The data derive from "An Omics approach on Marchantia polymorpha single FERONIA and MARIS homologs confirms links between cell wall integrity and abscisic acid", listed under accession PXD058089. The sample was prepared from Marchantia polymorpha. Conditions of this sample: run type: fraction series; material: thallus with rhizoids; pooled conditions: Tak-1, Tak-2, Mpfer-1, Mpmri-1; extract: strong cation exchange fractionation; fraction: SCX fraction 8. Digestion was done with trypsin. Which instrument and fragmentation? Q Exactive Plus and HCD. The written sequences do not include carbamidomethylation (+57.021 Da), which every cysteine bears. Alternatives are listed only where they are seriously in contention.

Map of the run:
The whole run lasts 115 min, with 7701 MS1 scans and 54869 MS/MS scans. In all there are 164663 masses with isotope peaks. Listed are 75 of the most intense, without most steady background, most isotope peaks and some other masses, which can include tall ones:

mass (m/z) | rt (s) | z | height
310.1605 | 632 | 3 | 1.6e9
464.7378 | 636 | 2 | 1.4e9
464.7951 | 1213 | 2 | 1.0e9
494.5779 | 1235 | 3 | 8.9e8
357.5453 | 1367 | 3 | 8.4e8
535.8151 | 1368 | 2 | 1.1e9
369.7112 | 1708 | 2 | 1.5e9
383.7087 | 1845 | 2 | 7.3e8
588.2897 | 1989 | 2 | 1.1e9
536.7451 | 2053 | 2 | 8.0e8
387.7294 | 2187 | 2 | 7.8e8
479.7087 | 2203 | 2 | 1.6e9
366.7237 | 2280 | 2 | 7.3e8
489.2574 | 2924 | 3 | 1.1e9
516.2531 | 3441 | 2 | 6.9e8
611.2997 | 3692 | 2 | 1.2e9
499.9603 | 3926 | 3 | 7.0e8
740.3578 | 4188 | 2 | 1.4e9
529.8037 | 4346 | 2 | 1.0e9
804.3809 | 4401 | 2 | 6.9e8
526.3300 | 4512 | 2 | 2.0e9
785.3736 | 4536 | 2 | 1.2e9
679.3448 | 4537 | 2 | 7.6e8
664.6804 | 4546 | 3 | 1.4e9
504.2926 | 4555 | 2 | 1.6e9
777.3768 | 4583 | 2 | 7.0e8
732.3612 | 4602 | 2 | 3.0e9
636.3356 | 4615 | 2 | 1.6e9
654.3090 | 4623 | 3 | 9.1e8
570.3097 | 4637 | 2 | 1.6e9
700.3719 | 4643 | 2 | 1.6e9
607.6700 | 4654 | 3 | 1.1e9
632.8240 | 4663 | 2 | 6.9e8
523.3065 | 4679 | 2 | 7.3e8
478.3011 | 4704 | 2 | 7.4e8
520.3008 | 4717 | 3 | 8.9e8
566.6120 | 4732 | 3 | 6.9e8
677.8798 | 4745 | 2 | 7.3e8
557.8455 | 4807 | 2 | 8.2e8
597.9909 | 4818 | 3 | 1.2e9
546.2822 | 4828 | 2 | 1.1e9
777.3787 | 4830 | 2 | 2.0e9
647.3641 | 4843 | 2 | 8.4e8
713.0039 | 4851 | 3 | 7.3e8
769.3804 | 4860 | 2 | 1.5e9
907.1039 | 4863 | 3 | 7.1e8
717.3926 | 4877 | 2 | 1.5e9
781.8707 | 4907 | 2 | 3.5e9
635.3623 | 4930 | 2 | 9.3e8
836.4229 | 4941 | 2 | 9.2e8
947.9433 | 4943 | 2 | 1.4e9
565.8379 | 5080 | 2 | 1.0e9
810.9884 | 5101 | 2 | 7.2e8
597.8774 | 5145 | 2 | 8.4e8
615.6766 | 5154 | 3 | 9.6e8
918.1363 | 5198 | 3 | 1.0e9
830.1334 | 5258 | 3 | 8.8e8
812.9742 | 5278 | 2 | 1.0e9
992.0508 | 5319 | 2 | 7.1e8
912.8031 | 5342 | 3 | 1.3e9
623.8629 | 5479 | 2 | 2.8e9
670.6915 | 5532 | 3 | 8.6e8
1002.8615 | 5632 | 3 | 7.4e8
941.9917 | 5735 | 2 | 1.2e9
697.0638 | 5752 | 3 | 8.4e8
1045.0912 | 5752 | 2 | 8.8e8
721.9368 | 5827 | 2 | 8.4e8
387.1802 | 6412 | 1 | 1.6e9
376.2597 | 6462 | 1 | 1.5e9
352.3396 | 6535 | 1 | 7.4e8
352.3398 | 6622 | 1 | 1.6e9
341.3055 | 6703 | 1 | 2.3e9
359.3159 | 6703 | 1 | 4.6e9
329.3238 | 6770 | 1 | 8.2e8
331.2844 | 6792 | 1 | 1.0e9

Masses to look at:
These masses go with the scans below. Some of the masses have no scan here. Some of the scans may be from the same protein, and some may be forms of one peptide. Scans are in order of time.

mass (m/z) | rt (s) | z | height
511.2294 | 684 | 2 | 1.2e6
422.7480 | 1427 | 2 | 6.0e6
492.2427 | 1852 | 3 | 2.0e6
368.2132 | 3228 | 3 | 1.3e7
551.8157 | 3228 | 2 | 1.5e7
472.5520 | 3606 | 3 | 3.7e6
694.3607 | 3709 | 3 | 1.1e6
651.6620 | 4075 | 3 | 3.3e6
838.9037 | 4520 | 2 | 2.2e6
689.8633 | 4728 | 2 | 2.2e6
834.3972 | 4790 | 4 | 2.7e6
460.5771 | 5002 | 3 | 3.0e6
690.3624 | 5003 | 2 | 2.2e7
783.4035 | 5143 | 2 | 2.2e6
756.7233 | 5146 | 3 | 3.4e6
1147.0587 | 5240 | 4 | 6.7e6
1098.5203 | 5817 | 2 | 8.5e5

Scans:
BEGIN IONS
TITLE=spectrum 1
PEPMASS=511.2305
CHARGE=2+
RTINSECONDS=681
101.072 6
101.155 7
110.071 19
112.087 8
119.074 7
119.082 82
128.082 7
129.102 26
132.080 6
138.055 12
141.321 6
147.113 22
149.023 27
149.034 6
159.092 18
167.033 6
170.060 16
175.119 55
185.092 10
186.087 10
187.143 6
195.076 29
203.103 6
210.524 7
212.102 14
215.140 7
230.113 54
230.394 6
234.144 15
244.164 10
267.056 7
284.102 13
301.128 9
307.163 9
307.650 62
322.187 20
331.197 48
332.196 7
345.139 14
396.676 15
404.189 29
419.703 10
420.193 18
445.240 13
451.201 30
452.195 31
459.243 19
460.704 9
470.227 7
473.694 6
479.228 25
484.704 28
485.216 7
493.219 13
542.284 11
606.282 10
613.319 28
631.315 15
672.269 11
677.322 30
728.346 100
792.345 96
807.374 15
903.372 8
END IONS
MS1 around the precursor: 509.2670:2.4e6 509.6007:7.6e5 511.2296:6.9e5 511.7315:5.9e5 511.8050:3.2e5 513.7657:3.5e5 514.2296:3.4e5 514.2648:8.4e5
First choice: TQDAM(ox)HFR - 0.99
Source protein: Vesicle-fusing ATPase (AXG93_1847s1450, A0A176VH70)
Assigned peaks: 101.072 -> imm Q; 110.071 -> imm H; 112.087 -> imm R-NH3; 175.119 -> y1; 212.102 -> b2-H2O; 230.113 -> b2; 322.187 -> y2; 345.139 -> b3; 396.676 -> y6 2+; 452.195 -> y7-NH3 2+; 459.243 -> y3; 460.704 -> y7 2+; 479.228 -> prec-CH4SO 2+; 542.284 -> y4-CH4SO; 606.282 -> y4; 613.319 -> y5-CH4SO; 677.322 -> y5; 728.346 -> y6-CH4SO; 792.345 -> y6; 903.372 -> y7-NH3

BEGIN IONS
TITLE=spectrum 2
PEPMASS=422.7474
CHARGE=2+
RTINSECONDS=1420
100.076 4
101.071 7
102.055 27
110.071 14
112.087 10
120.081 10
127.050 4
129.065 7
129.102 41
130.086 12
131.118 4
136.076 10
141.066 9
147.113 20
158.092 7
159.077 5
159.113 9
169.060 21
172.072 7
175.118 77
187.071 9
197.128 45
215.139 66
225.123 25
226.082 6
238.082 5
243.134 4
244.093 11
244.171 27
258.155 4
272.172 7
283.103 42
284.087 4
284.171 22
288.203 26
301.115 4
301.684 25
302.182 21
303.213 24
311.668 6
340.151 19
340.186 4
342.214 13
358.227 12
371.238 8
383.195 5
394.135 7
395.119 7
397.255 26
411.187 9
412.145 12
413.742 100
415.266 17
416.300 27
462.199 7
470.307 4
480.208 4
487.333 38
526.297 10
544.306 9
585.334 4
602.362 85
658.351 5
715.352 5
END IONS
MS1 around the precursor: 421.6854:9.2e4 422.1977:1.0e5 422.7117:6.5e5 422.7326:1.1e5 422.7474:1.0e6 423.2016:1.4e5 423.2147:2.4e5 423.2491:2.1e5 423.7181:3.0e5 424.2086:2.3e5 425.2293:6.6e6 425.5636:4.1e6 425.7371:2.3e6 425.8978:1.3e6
First choice: ELDALKR - 0.90; or EIDALKR - 0.05
Leucine and isoleucine cannot be told apart here.
Source protein: Stomatal closure-related actin-binding protein 1 (AXG93_402s1170, A0A176WCP6)
Assigned peaks under the best match: 102.055 -> a1; 112.087 -> imm R-NH3; 158.092 -> y1-NH3; 159.077 -> internal DA-CO; 175.118 -> y1; 187.071 -> internal DA; 215.139 -> a2; 225.123 -> b2-H2O; 243.134 -> b2; 244.171 -> y4 2+; 301.684 -> y5 2+; 303.213 -> y2; 340.151 -> b3-H2O; 358.227 -> y6 2+; 411.187 -> b4-H2O; 413.742 -> prec-H2O 2+; 416.300 -> y3; 470.307 -> y4-NH3; 487.333 -> y4; 585.334 -> y5-NH3; 602.362 -> y5

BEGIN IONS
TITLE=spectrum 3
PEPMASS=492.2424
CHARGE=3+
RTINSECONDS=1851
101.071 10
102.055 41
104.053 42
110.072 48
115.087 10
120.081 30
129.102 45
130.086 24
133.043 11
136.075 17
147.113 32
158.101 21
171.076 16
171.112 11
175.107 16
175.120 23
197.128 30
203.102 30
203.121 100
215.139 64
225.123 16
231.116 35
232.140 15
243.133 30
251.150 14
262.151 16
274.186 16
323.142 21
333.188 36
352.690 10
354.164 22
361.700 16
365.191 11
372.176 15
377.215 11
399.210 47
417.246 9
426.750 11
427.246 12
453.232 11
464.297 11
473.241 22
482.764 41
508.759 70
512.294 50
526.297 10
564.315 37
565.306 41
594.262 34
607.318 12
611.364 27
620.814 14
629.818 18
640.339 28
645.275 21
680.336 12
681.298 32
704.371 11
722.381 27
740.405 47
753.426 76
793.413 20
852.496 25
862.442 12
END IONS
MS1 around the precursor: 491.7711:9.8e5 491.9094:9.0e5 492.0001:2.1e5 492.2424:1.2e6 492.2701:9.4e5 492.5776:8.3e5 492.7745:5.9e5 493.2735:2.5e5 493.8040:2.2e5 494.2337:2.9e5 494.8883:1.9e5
First choice: ESELAQEREEVR - 0.90
Source protein: Stomatal closure-related actin-binding protein 1 (AXG93_402s1170, A0A176WCP6)
Assigned peaks: 101.071 -> imm Q; 102.055 -> a1; 175.120 -> y1; 274.186 -> y2; 473.241 -> y7 2+; 508.759 -> y8 2+; 565.306 -> y9 2+; 620.814 -> y10-H2O 2+; 629.818 -> y10 2+
Likely co-fragmented peptide: ELEVIHSR [z=2] - 243.133 -> b2; 262.151 -> y2; 372.176 -> b3; 399.210 -> y3; 512.294 -> y4; 611.364 -> y5; 740.405 -> y6

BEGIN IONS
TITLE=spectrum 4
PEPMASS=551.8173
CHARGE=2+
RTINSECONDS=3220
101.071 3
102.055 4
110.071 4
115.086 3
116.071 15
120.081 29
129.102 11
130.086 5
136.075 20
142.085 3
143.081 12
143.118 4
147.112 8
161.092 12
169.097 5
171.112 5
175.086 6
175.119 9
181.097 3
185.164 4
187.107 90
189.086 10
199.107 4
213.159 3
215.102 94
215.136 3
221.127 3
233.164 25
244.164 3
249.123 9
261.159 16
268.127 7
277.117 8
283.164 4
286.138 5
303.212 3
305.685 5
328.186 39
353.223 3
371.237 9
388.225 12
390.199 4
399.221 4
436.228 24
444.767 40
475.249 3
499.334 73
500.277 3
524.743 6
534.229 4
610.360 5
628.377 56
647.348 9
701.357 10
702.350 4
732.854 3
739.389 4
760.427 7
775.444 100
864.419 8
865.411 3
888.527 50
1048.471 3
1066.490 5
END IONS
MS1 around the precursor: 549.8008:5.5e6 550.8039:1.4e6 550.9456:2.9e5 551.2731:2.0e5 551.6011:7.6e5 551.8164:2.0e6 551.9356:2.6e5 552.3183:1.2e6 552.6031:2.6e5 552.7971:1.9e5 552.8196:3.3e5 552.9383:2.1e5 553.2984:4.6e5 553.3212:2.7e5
First choice: DVLFEPVRK - 0.99
Source protein: Vesicle-fusing ATPase (AXG93_1847s1450, A0A176VH70)
Assigned peaks: 102.055 -> imm E; 120.081 -> imm F; 129.102 -> y1-H2O; 130.086 -> y1-NH3; 147.112 -> y1; 185.164 -> internal VL-CO; 187.107 -> a2; 213.159 -> internal VL; 215.102 -> b2; 233.164 -> internal LF-CO; 249.123 -> internal FE-CO; 261.159 -> internal LF; 277.117 -> internal FE; 303.212 -> y2; 305.685 -> y5-H2O 2+; 328.186 -> b3; 388.225 -> y6 2+; 390.199 -> internal LFE; 444.767 -> y7 2+; 475.249 -> b4; 499.334 -> y4; 610.360 -> y5-H2O; 628.377 -> y5; 775.444 -> y6; 888.527 -> y7

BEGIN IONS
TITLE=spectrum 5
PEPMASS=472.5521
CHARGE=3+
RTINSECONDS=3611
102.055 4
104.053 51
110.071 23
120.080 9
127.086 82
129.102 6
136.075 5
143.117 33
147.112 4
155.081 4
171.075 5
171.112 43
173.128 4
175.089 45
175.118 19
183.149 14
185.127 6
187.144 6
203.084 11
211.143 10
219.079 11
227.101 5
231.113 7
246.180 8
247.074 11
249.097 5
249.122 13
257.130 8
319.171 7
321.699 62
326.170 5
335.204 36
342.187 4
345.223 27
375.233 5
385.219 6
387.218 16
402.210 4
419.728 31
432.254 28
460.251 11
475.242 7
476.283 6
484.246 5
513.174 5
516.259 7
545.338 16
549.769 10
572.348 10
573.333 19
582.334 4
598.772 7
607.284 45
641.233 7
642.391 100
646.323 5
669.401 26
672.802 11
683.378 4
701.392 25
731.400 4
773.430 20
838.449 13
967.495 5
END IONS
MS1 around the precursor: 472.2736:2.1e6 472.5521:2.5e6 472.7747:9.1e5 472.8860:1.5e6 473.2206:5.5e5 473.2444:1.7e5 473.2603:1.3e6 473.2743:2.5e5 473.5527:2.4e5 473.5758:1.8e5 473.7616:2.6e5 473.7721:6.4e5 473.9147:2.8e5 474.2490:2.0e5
First choice: AMDMEHQIDGLR - 0.99
Source protein: Stomatal closure-related actin-binding protein 1 (AXG93_402s1170, A0A176WCP6)
Assigned peaks: 102.055 -> imm E; 104.053 -> imm M; 110.071 -> imm H; 175.089 -> a2; 175.118 -> y1; 203.084 -> b2; 345.223 -> y3; 419.728 -> y7 2+; 460.251 -> y4; 475.242 -> y8-H2O 2+; 484.246 -> y8 2+; 513.174 -> internal DMEH; 549.769 -> y9 2+; 573.333 -> y5; 598.772 -> y10-NH3 2+; 607.284 -> y10 2+; 672.802 -> y11 2+; 683.378 -> y6-H2O; 701.392 -> y6; 838.449 -> y7; 967.495 -> y8
Likely co-fragmented peptide: AVMPIISGR [z=2] - 171.112 -> b2; 319.171 -> y3; 432.254 -> y4; 545.338 -> y5; 642.391 -> y6; 773.430 -> y7

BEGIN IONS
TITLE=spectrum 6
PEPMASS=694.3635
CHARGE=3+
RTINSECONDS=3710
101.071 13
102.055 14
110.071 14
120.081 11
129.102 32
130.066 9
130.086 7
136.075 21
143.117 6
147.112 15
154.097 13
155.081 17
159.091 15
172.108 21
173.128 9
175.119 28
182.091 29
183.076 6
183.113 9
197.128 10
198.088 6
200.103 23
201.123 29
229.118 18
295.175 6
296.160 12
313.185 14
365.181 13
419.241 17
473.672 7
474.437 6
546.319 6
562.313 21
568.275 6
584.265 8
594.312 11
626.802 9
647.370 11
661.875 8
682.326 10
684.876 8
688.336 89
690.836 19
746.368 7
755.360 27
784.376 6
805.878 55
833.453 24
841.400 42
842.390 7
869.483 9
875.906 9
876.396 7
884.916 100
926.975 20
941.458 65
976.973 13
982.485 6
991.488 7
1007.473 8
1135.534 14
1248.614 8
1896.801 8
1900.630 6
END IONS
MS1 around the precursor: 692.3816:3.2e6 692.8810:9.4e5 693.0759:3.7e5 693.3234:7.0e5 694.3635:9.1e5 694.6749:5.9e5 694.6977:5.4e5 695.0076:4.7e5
First choice: VEAALHEQEQIWTAAEKK - 0.90
Source protein: Stomatal closure-related actin-binding protein 1 (AXG93_402s1170, A0A176WCP6)
Assigned peaks: 101.071 -> imm Q; 102.055 -> imm E; 110.071 -> imm H; 129.102 -> y1-H2O; 130.086 -> y1-NH3; 147.112 -> y1; 159.091 -> imm W; 201.123 -> a2; 229.118 -> b2; 546.319 -> y5; 568.275 -> b10 2+; 647.370 -> y6; 833.453 -> y7; 926.975 -> y16 2+; 982.485 -> y17-H2O 2+; 991.488 -> y17 2+; 1007.473 -> b9; 1135.534 -> b10; 1248.614 -> b11

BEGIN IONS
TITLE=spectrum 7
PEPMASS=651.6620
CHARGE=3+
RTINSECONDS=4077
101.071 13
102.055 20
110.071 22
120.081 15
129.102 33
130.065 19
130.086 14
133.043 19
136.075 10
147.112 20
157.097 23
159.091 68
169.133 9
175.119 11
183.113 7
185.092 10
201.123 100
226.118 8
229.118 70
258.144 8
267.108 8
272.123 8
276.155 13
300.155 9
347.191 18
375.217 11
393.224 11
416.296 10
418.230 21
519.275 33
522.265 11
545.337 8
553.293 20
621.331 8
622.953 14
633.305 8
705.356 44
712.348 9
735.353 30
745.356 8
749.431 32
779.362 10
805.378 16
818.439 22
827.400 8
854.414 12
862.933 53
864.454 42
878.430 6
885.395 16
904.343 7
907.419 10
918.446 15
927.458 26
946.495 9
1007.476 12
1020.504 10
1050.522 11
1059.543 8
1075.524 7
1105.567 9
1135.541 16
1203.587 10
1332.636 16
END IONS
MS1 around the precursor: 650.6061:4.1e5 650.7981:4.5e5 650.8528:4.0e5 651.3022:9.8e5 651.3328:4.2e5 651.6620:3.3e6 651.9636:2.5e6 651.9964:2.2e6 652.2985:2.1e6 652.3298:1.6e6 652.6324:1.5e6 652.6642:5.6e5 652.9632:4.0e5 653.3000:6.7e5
Relative to scan 6, the neutral mass is about 128.10 Da lighter. Shared peaks include that scan's b2, b9, b10 and y1. Shifted by that mass, divided by the ion's charge: scan 6's y6 to 519.275 (y5 here), y7 to 705.356 (y6 here), y16 2+ to 862.933 (y15 2+ here).
First choice: VEAALHEQEQIWTAAEK - 0.99
Source protein: Stomatal closure-related actin-binding protein 1 (AXG93_402s1170, A0A176WCP6)
Assigned peaks: 101.071 -> imm Q; 102.055 -> imm E; 110.071 -> imm H; 129.102 -> y1-H2O; 130.086 -> y1-NH3; 147.112 -> y1; 159.091 -> imm W; 201.123 -> a2; 229.118 -> b2; 258.144 -> y2-H2O; 267.108 -> internal HE; 272.123 -> internal EAA; 276.155 -> y2; 300.155 -> b3; 347.191 -> y3; 393.224 -> internal AALH; 418.230 -> y4; 519.275 -> y5; 621.331 -> b6; 705.356 -> y6; 735.353 -> y12 2+; 818.439 -> y7; 854.414 -> y15-NH3 2+; 862.933 -> y15 2+; 878.430 -> b8; 918.446 -> y16-H2O 2+; 927.458 -> y16 2+; 946.495 -> y8; 1007.476 -> b9; 1075.524 -> y9; 1135.541 -> b10; 1203.587 -> y10; 1332.636 -> y11

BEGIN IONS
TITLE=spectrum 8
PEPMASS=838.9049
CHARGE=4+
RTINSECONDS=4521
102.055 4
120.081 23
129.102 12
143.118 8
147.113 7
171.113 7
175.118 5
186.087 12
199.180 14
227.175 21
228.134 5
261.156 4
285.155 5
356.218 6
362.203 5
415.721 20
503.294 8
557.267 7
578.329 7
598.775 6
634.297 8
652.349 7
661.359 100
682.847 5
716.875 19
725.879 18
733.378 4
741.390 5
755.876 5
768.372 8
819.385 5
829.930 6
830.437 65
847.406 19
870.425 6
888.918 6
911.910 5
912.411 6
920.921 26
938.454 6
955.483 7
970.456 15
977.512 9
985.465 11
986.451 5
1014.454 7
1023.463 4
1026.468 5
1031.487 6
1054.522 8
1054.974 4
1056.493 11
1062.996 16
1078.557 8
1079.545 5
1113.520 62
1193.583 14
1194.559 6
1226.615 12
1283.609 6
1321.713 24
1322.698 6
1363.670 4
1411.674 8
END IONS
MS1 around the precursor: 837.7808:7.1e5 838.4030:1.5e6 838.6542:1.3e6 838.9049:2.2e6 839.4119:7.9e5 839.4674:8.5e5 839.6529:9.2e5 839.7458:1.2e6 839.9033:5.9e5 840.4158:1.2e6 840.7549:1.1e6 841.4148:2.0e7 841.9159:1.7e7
First choice: VLVHEYEDAGIGQVM(ox)GTGDGIDTFPTENGGKK isolated at M+2 - 0.99
Source protein: Transmembrane 9 superfamily member (AXG93_4003s1310, A0A176W9A5)
Assigned peaks: 102.055 -> imm E; 120.081 -> imm F; 129.102 -> y1-H2O; 143.118 -> internal GI-CO; 147.113 -> y1; 171.113 -> internal GI; 186.087 -> internal GQ; 228.134 -> internal QV; 285.155 -> internal GQV; 415.721 -> y8 2+; 503.294 -> y5; 557.267 -> b10 2+; 578.329 -> b5; 733.378 -> y7; 741.390 -> b6; 755.876 -> b14 2+; 768.372 -> y15 2+; 830.437 -> y8; 847.406 -> y17 2+; 870.425 -> b7; 888.918 -> y18-CH4SO 2+; 911.910 -> y18-H2O 2+; 912.411 -> y18-NH3 2+; 920.921 -> y18 2+; 938.454 -> y19-CH4SO 2+; 970.456 -> y19 2+; 977.512 -> y9; 985.465 -> b8; 1014.454 -> b20-NH3 2+; 1056.493 -> b9; 1062.996 -> y21 2+; 1078.557 -> y10; 1113.520 -> b10; 1193.583 -> y11; 1226.615 -> b11; 1283.609 -> b12; 1363.670 -> y13; 1411.674 -> b13

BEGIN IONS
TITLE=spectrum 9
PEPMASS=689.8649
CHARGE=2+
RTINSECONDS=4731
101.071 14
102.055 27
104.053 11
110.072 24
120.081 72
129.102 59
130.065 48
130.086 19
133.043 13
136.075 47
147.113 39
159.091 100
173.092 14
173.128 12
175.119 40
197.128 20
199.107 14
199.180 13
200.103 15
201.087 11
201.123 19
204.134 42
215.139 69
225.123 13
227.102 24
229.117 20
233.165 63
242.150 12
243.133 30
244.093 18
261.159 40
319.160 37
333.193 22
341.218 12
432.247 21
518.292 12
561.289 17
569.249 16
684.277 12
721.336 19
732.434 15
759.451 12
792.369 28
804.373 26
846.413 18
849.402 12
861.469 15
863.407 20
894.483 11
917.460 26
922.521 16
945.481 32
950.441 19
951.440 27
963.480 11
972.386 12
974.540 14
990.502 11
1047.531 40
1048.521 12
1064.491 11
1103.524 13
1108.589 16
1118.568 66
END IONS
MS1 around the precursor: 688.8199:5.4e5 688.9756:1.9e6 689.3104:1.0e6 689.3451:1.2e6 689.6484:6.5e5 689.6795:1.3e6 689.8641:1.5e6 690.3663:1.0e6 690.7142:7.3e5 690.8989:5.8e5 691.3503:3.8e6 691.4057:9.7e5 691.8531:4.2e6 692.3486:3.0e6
First choice: LFAGEETLETLR - 0.99
Source protein: SAM-dependent MTase RsmB/NOP-type domain-containing protein (MARPO_0025s0011, A0A2R6XB17)
Assigned peaks: 102.055 -> imm E; 120.081 -> imm F; 175.119 -> y1; 233.165 -> a2; 261.159 -> b2; 518.292 -> y4; 861.469 -> y7; 990.502 -> y8; 1047.531 -> y9; 1118.568 -> y10

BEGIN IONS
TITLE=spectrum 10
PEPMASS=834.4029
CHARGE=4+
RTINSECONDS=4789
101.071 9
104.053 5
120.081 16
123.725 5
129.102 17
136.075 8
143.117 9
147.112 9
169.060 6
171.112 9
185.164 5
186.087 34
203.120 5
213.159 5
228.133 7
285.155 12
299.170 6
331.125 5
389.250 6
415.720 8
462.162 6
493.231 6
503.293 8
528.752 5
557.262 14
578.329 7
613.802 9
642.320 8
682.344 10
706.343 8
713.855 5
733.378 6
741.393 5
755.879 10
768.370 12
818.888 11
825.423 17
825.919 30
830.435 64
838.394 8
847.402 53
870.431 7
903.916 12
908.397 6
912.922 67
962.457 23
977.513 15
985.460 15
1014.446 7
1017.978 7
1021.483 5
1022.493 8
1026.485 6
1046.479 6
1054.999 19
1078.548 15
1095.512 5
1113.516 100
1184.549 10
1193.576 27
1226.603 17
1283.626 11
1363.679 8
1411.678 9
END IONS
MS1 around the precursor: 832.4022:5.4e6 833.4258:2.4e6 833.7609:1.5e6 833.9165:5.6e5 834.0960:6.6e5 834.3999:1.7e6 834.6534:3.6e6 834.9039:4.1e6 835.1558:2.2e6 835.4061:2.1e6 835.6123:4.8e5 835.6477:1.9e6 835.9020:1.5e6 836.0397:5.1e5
First choice: VLVHEYEDAGIGQVMGTGDGIDTFPTENGGKK - 0.99
Source protein: Transmembrane 9 superfamily member (AXG93_4003s1310, A0A176W9A5)
Assigned peaks: 101.071 -> imm Q; 104.053 -> imm M; 120.081 -> imm F; 129.102 -> y1-H2O; 136.075 -> imm Y; 143.117 -> internal GI-CO; 147.112 -> y1; 171.112 -> internal GI; 185.164 -> a2; 186.087 -> internal GQ; 213.159 -> b2; 228.133 -> internal QV; 285.155 -> internal GQV; 299.170 -> internal IGQ; 331.125 -> internal GTGD; 389.250 -> y4; 415.720 -> y8 2+; 493.231 -> b8 2+; 503.293 -> y5; 528.752 -> b9 2+; 557.262 -> b10 2+; 578.329 -> b5; 613.802 -> b11 2+; 642.320 -> b12 2+; 682.344 -> y13 2+; 706.343 -> b13 2+; 733.378 -> y7; 741.393 -> b6; 755.879 -> b14 2+; 768.370 -> y15 2+; 818.888 -> y16 2+; 830.435 -> y8; 838.394 -> y17-H2O 2+; 847.402 -> y17 2+; 870.431 -> b7; 903.916 -> y18-H2O 2+; 912.922 -> y18 2+; 962.457 -> y19 2+; 985.460 -> b8; 1017.978 -> y20-NH3 2+; 1026.485 -> y20 2+; 1046.479 -> y21-NH3 2+; 1054.999 -> y21 2+; 1078.548 -> y10; 1095.512 -> b10-H2O; 1113.516 -> b10; 1193.576 -> y11; 1226.603 -> b11; 1283.626 -> b12; 1363.679 -> y13; 1411.678 -> b13

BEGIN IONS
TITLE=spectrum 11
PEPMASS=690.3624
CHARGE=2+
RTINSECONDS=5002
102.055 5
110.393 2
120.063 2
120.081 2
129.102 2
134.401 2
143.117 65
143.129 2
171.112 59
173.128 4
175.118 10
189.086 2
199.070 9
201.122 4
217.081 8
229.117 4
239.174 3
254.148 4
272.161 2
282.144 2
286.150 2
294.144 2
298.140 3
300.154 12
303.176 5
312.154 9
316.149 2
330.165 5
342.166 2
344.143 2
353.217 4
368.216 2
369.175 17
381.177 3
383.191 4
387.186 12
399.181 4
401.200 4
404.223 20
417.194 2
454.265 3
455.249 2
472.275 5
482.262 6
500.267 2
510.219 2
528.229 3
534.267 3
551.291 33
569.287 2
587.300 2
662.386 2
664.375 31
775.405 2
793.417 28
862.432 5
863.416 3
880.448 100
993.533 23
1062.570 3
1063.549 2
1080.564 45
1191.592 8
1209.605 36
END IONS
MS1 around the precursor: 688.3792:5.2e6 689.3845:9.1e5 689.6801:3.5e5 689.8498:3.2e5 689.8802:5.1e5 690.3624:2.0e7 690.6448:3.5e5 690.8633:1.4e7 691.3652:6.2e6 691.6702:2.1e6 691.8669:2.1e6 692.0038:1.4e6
First choice: AVESLSELFTQR - 0.99
Source protein: Stomatal closure-related actin-binding protein 1 (AXG93_402s1170, A0A176WCP6)
Assigned peaks: 102.055 -> imm E; 120.081 -> imm F; 143.117 -> a2; 171.112 -> b2; 173.128 -> internal SL-CO; 175.118 -> y1; 189.086 -> internal ES-CO; 199.070 -> internal ES-H2O; 201.122 -> internal SL; 217.081 -> internal ES; 229.117 -> internal VE; 272.161 -> a3; 282.144 -> b3-H2O; 286.150 -> y2-NH3; 298.140 -> internal VES-H2O; 300.154 -> b3; 303.176 -> y2; 312.154 -> internal ESL-H2O; 316.149 -> internal VES; 330.165 -> internal ESL; 369.175 -> b4-H2O; 387.186 -> b4; 404.223 -> y3; 417.194 -> internal ESLS; 472.275 -> a5; 482.262 -> b5-H2O; 500.267 -> b5; 534.267 -> y4-NH3; 551.291 -> y4; 569.287 -> b6-H2O; 587.300 -> b6; 664.375 -> y5; 775.405 -> y6-H2O; 793.417 -> y6; 862.432 -> y7-H2O; 863.416 -> y7-NH3; 880.448 -> y7; 993.533 -> y8; 1080.564 -> y9; 1191.592 -> y10-H2O; 1209.605 -> y10

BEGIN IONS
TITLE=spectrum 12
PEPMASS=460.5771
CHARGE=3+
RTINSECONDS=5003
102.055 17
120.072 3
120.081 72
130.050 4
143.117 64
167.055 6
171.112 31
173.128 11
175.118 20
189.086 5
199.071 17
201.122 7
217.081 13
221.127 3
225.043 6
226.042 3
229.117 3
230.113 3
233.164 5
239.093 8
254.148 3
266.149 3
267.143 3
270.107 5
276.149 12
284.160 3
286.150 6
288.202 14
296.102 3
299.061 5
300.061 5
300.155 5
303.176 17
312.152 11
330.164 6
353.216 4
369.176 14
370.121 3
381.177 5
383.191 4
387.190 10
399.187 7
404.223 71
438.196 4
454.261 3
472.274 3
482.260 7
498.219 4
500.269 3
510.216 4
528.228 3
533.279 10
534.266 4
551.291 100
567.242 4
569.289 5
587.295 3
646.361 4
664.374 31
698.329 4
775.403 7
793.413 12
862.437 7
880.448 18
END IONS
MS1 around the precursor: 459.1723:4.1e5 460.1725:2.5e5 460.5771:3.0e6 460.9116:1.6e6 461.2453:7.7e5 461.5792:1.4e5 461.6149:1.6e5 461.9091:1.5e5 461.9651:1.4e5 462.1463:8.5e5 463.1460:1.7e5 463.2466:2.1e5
Same neutral mass as scan 11, at another charge and at about the same time. The peaks in common include that scan's b6, y1, y2, y3, y4, y5, y6 and y7.
First choice: AVESLSELFTQR - 0.99
Source protein: Stomatal closure-related actin-binding protein 1 (AXG93_402s1170, A0A176WCP6)
Assigned peaks: 102.055 -> imm E; 120.081 -> imm F; 143.117 -> a2; 171.112 -> b2; 173.128 -> internal SL-CO; 175.118 -> y1; 189.086 -> internal ES-CO; 199.071 -> internal ES-H2O; 201.122 -> internal SL; 217.081 -> internal ES; 229.117 -> internal VE; 230.113 -> internal TQ; 267.143 -> y4-H2O 2+; 276.149 -> y4 2+; 286.150 -> y2-NH3; 300.155 -> b3; 303.176 -> y2; 312.152 -> internal ESL-H2O; 330.164 -> internal ESL; 369.176 -> b4-H2O; 404.223 -> y3; 472.274 -> a5; 482.260 -> b5-H2O; 500.269 -> b5; 533.279 -> y4-H2O; 534.266 -> y4-NH3; 551.291 -> y4; 569.289 -> b6-H2O; 587.295 -> b6; 646.361 -> y5-H2O; 664.374 -> y5; 698.329 -> b7-H2O; 775.403 -> y6-H2O; 793.413 -> y6; 862.437 -> y7-H2O; 880.448 -> y7

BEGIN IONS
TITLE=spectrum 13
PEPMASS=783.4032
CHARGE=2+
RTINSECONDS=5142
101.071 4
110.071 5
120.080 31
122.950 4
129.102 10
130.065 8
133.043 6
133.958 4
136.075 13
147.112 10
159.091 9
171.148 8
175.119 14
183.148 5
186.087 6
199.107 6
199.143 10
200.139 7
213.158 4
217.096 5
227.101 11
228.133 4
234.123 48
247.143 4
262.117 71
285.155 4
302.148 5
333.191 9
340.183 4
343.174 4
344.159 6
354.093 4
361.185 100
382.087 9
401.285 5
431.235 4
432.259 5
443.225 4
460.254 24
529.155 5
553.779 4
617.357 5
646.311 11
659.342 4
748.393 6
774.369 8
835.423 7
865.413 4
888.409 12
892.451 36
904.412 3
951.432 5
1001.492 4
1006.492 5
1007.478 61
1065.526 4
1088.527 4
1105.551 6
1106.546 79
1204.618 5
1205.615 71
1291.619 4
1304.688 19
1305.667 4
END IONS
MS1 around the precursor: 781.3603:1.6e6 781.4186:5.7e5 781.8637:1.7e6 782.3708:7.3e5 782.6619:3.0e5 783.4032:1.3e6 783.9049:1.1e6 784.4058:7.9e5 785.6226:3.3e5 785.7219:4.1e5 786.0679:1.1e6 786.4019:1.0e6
First choice: unknown

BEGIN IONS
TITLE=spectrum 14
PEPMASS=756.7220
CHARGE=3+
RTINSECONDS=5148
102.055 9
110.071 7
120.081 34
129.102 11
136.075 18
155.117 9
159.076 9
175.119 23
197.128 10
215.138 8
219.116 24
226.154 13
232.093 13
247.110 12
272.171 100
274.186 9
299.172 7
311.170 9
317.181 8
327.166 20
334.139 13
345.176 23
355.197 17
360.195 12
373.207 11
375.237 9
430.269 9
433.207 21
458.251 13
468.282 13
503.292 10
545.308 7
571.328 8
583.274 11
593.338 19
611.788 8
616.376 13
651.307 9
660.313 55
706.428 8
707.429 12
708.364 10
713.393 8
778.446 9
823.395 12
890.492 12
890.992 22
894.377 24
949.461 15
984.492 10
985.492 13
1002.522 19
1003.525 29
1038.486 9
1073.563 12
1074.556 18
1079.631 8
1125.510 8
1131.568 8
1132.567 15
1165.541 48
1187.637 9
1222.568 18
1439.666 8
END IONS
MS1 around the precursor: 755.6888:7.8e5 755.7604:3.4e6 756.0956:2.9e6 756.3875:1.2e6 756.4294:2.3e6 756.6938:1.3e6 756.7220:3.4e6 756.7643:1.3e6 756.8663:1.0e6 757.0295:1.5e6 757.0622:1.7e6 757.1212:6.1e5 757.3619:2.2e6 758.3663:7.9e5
First choice: SGSLIVGFEVIPCSVTHPDPR isolated at M+1 - 0.90
Source protein: Transmembrane 9 superfamily member (AXG93_4003s1310, A0A176W9A5)
Assigned peaks: 102.055 -> imm E; 110.071 -> imm H; 120.081 -> imm F; 175.119 -> y1; 232.093 -> b3; 272.171 -> y2; 317.181 -> a4; 327.166 -> b4-H2O; 334.139 -> internal GFE; 345.176 -> b4; 433.207 -> internal VGFE; 583.274 -> y10 2+; 1165.541 -> y10

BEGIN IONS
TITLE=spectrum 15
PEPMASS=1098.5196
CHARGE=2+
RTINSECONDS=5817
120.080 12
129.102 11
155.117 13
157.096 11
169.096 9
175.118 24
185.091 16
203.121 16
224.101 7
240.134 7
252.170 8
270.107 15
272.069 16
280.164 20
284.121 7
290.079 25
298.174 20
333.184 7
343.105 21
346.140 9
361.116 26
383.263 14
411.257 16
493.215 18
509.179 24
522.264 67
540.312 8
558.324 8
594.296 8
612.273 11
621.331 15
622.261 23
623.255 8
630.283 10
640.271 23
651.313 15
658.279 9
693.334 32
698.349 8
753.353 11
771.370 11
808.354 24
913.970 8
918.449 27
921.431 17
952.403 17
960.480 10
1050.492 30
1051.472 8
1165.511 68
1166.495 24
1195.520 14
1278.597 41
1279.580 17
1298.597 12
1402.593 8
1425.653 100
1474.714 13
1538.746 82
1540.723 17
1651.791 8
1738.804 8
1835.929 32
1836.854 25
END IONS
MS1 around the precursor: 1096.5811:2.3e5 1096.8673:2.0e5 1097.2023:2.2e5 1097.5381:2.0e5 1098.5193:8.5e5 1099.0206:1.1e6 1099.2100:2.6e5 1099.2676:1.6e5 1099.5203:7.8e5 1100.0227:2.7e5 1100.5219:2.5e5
First choice: ECAPSIIFIDEIDSLCGTR - 0.99
Source protein: Vesicle-fusing ATPase (AXG93_1847s1450, A0A176VH70)
Assigned peaks: 120.080 -> imm F; 157.096 -> internal PS-CO; 169.096 -> internal AP; 175.118 -> y1; 185.091 -> internal PS; 272.069 -> b2-H2O; 280.164 -> internal PSI-H2O; 290.079 -> b2; 298.174 -> internal PSI; 333.184 -> y3; 343.105 -> b3-H2O; 361.116 -> b3; 411.257 -> internal PSII; 493.215 -> y4; 558.324 -> internal PSIIF; 640.271 -> b6-H2O; 658.279 -> b6; 693.334 -> y6; 753.353 -> b7-H2O; 771.370 -> b7; 808.354 -> y7; 918.449 -> b8; 921.431 -> y8; 1050.492 -> y9; 1165.511 -> y10; 1278.597 -> y11; 1425.653 -> y12; 1538.746 -> y13; 1835.929 -> y16

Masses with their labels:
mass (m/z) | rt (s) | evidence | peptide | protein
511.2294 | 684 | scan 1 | TQDAM(ox)HFR | Vesicle-fusing ATPase (A0A176VH70)
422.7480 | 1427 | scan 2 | ELDALKR | Stomatal closure-related actin-binding protein 1 (A0A176WCP6)
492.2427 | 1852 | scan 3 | ESELAQEREEVR | Stomatal closure-related actin-binding protein 1 (A0A176WCP6)
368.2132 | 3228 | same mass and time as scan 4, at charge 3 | DVLFEPVRK | Vesicle-fusing ATPase (A0A176VH70)
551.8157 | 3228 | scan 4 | DVLFEPVRK | Vesicle-fusing ATPase (A0A176VH70)
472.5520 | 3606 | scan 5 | AMDMEHQIDGLR | Stomatal closure-related actin-binding protein 1 (A0A176WCP6)
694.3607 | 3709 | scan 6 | VEAALHEQEQIWTAAEKK | Stomatal closure-related actin-binding protein 1 (A0A176WCP6)
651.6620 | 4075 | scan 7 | VEAALHEQEQIWTAAEK | Stomatal closure-related actin-binding protein 1 (A0A176WCP6)
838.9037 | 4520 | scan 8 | VLVHEYEDAGIGQVM(ox)GTGDGIDTFPTENGGKK isolated at M+2 | Transmembrane 9 superfamily member (A0A176W9A5)
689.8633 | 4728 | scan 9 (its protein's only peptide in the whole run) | LFAGEETLETLR | SAM-dependent MTase RsmB/NOP-type domain-containing protein (A0A2R6XB17) (rests on one peptide)
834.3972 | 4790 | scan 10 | VLVHEYEDAGIGQVMGTGDGIDTFPTENGGKK | Transmembrane 9 superfamily member (A0A176W9A5)
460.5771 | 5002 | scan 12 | AVESLSELFTQR | Stomatal closure-related actin-binding protein 1 (A0A176WCP6)
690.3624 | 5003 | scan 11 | AVESLSELFTQR | Stomatal closure-related actin-binding protein 1 (A0A176WCP6)
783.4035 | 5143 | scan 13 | unlabelled | -
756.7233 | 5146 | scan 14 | SGSLIVGFEVIPCSVTHPDPR isolated at M+1 | Transmembrane 9 superfamily member (A0A176W9A5)
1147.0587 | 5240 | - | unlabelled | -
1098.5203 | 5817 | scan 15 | ECAPSIIFIDEIDSLCGTR | Vesicle-fusing ATPase (A0A176VH70)

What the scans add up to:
- Scans 1, 4 and 15: 3 peptides of Vesicle-fusing ATPase (AXG93_1847s1450, A0A176VH70). These scans cover residues 609-627 and 732-748 of its 829 residues.
- Scans 2, 3, 5, 6, 7, 11 and 12: 6 peptides of Stomatal closure-related actin-binding protein 1 (AXG93_402s1170, A0A176WCP6). These scans cover residues 127-150, 188-205, 229-240 and 256-262 of its 487 residues.
- Scans 8, 10 and 14: 2 peptides of Transmembrane 9 superfamily member (AXG93_4003s1310, A0A176W9A5). These scans cover residues 444-496 of its 925 residues.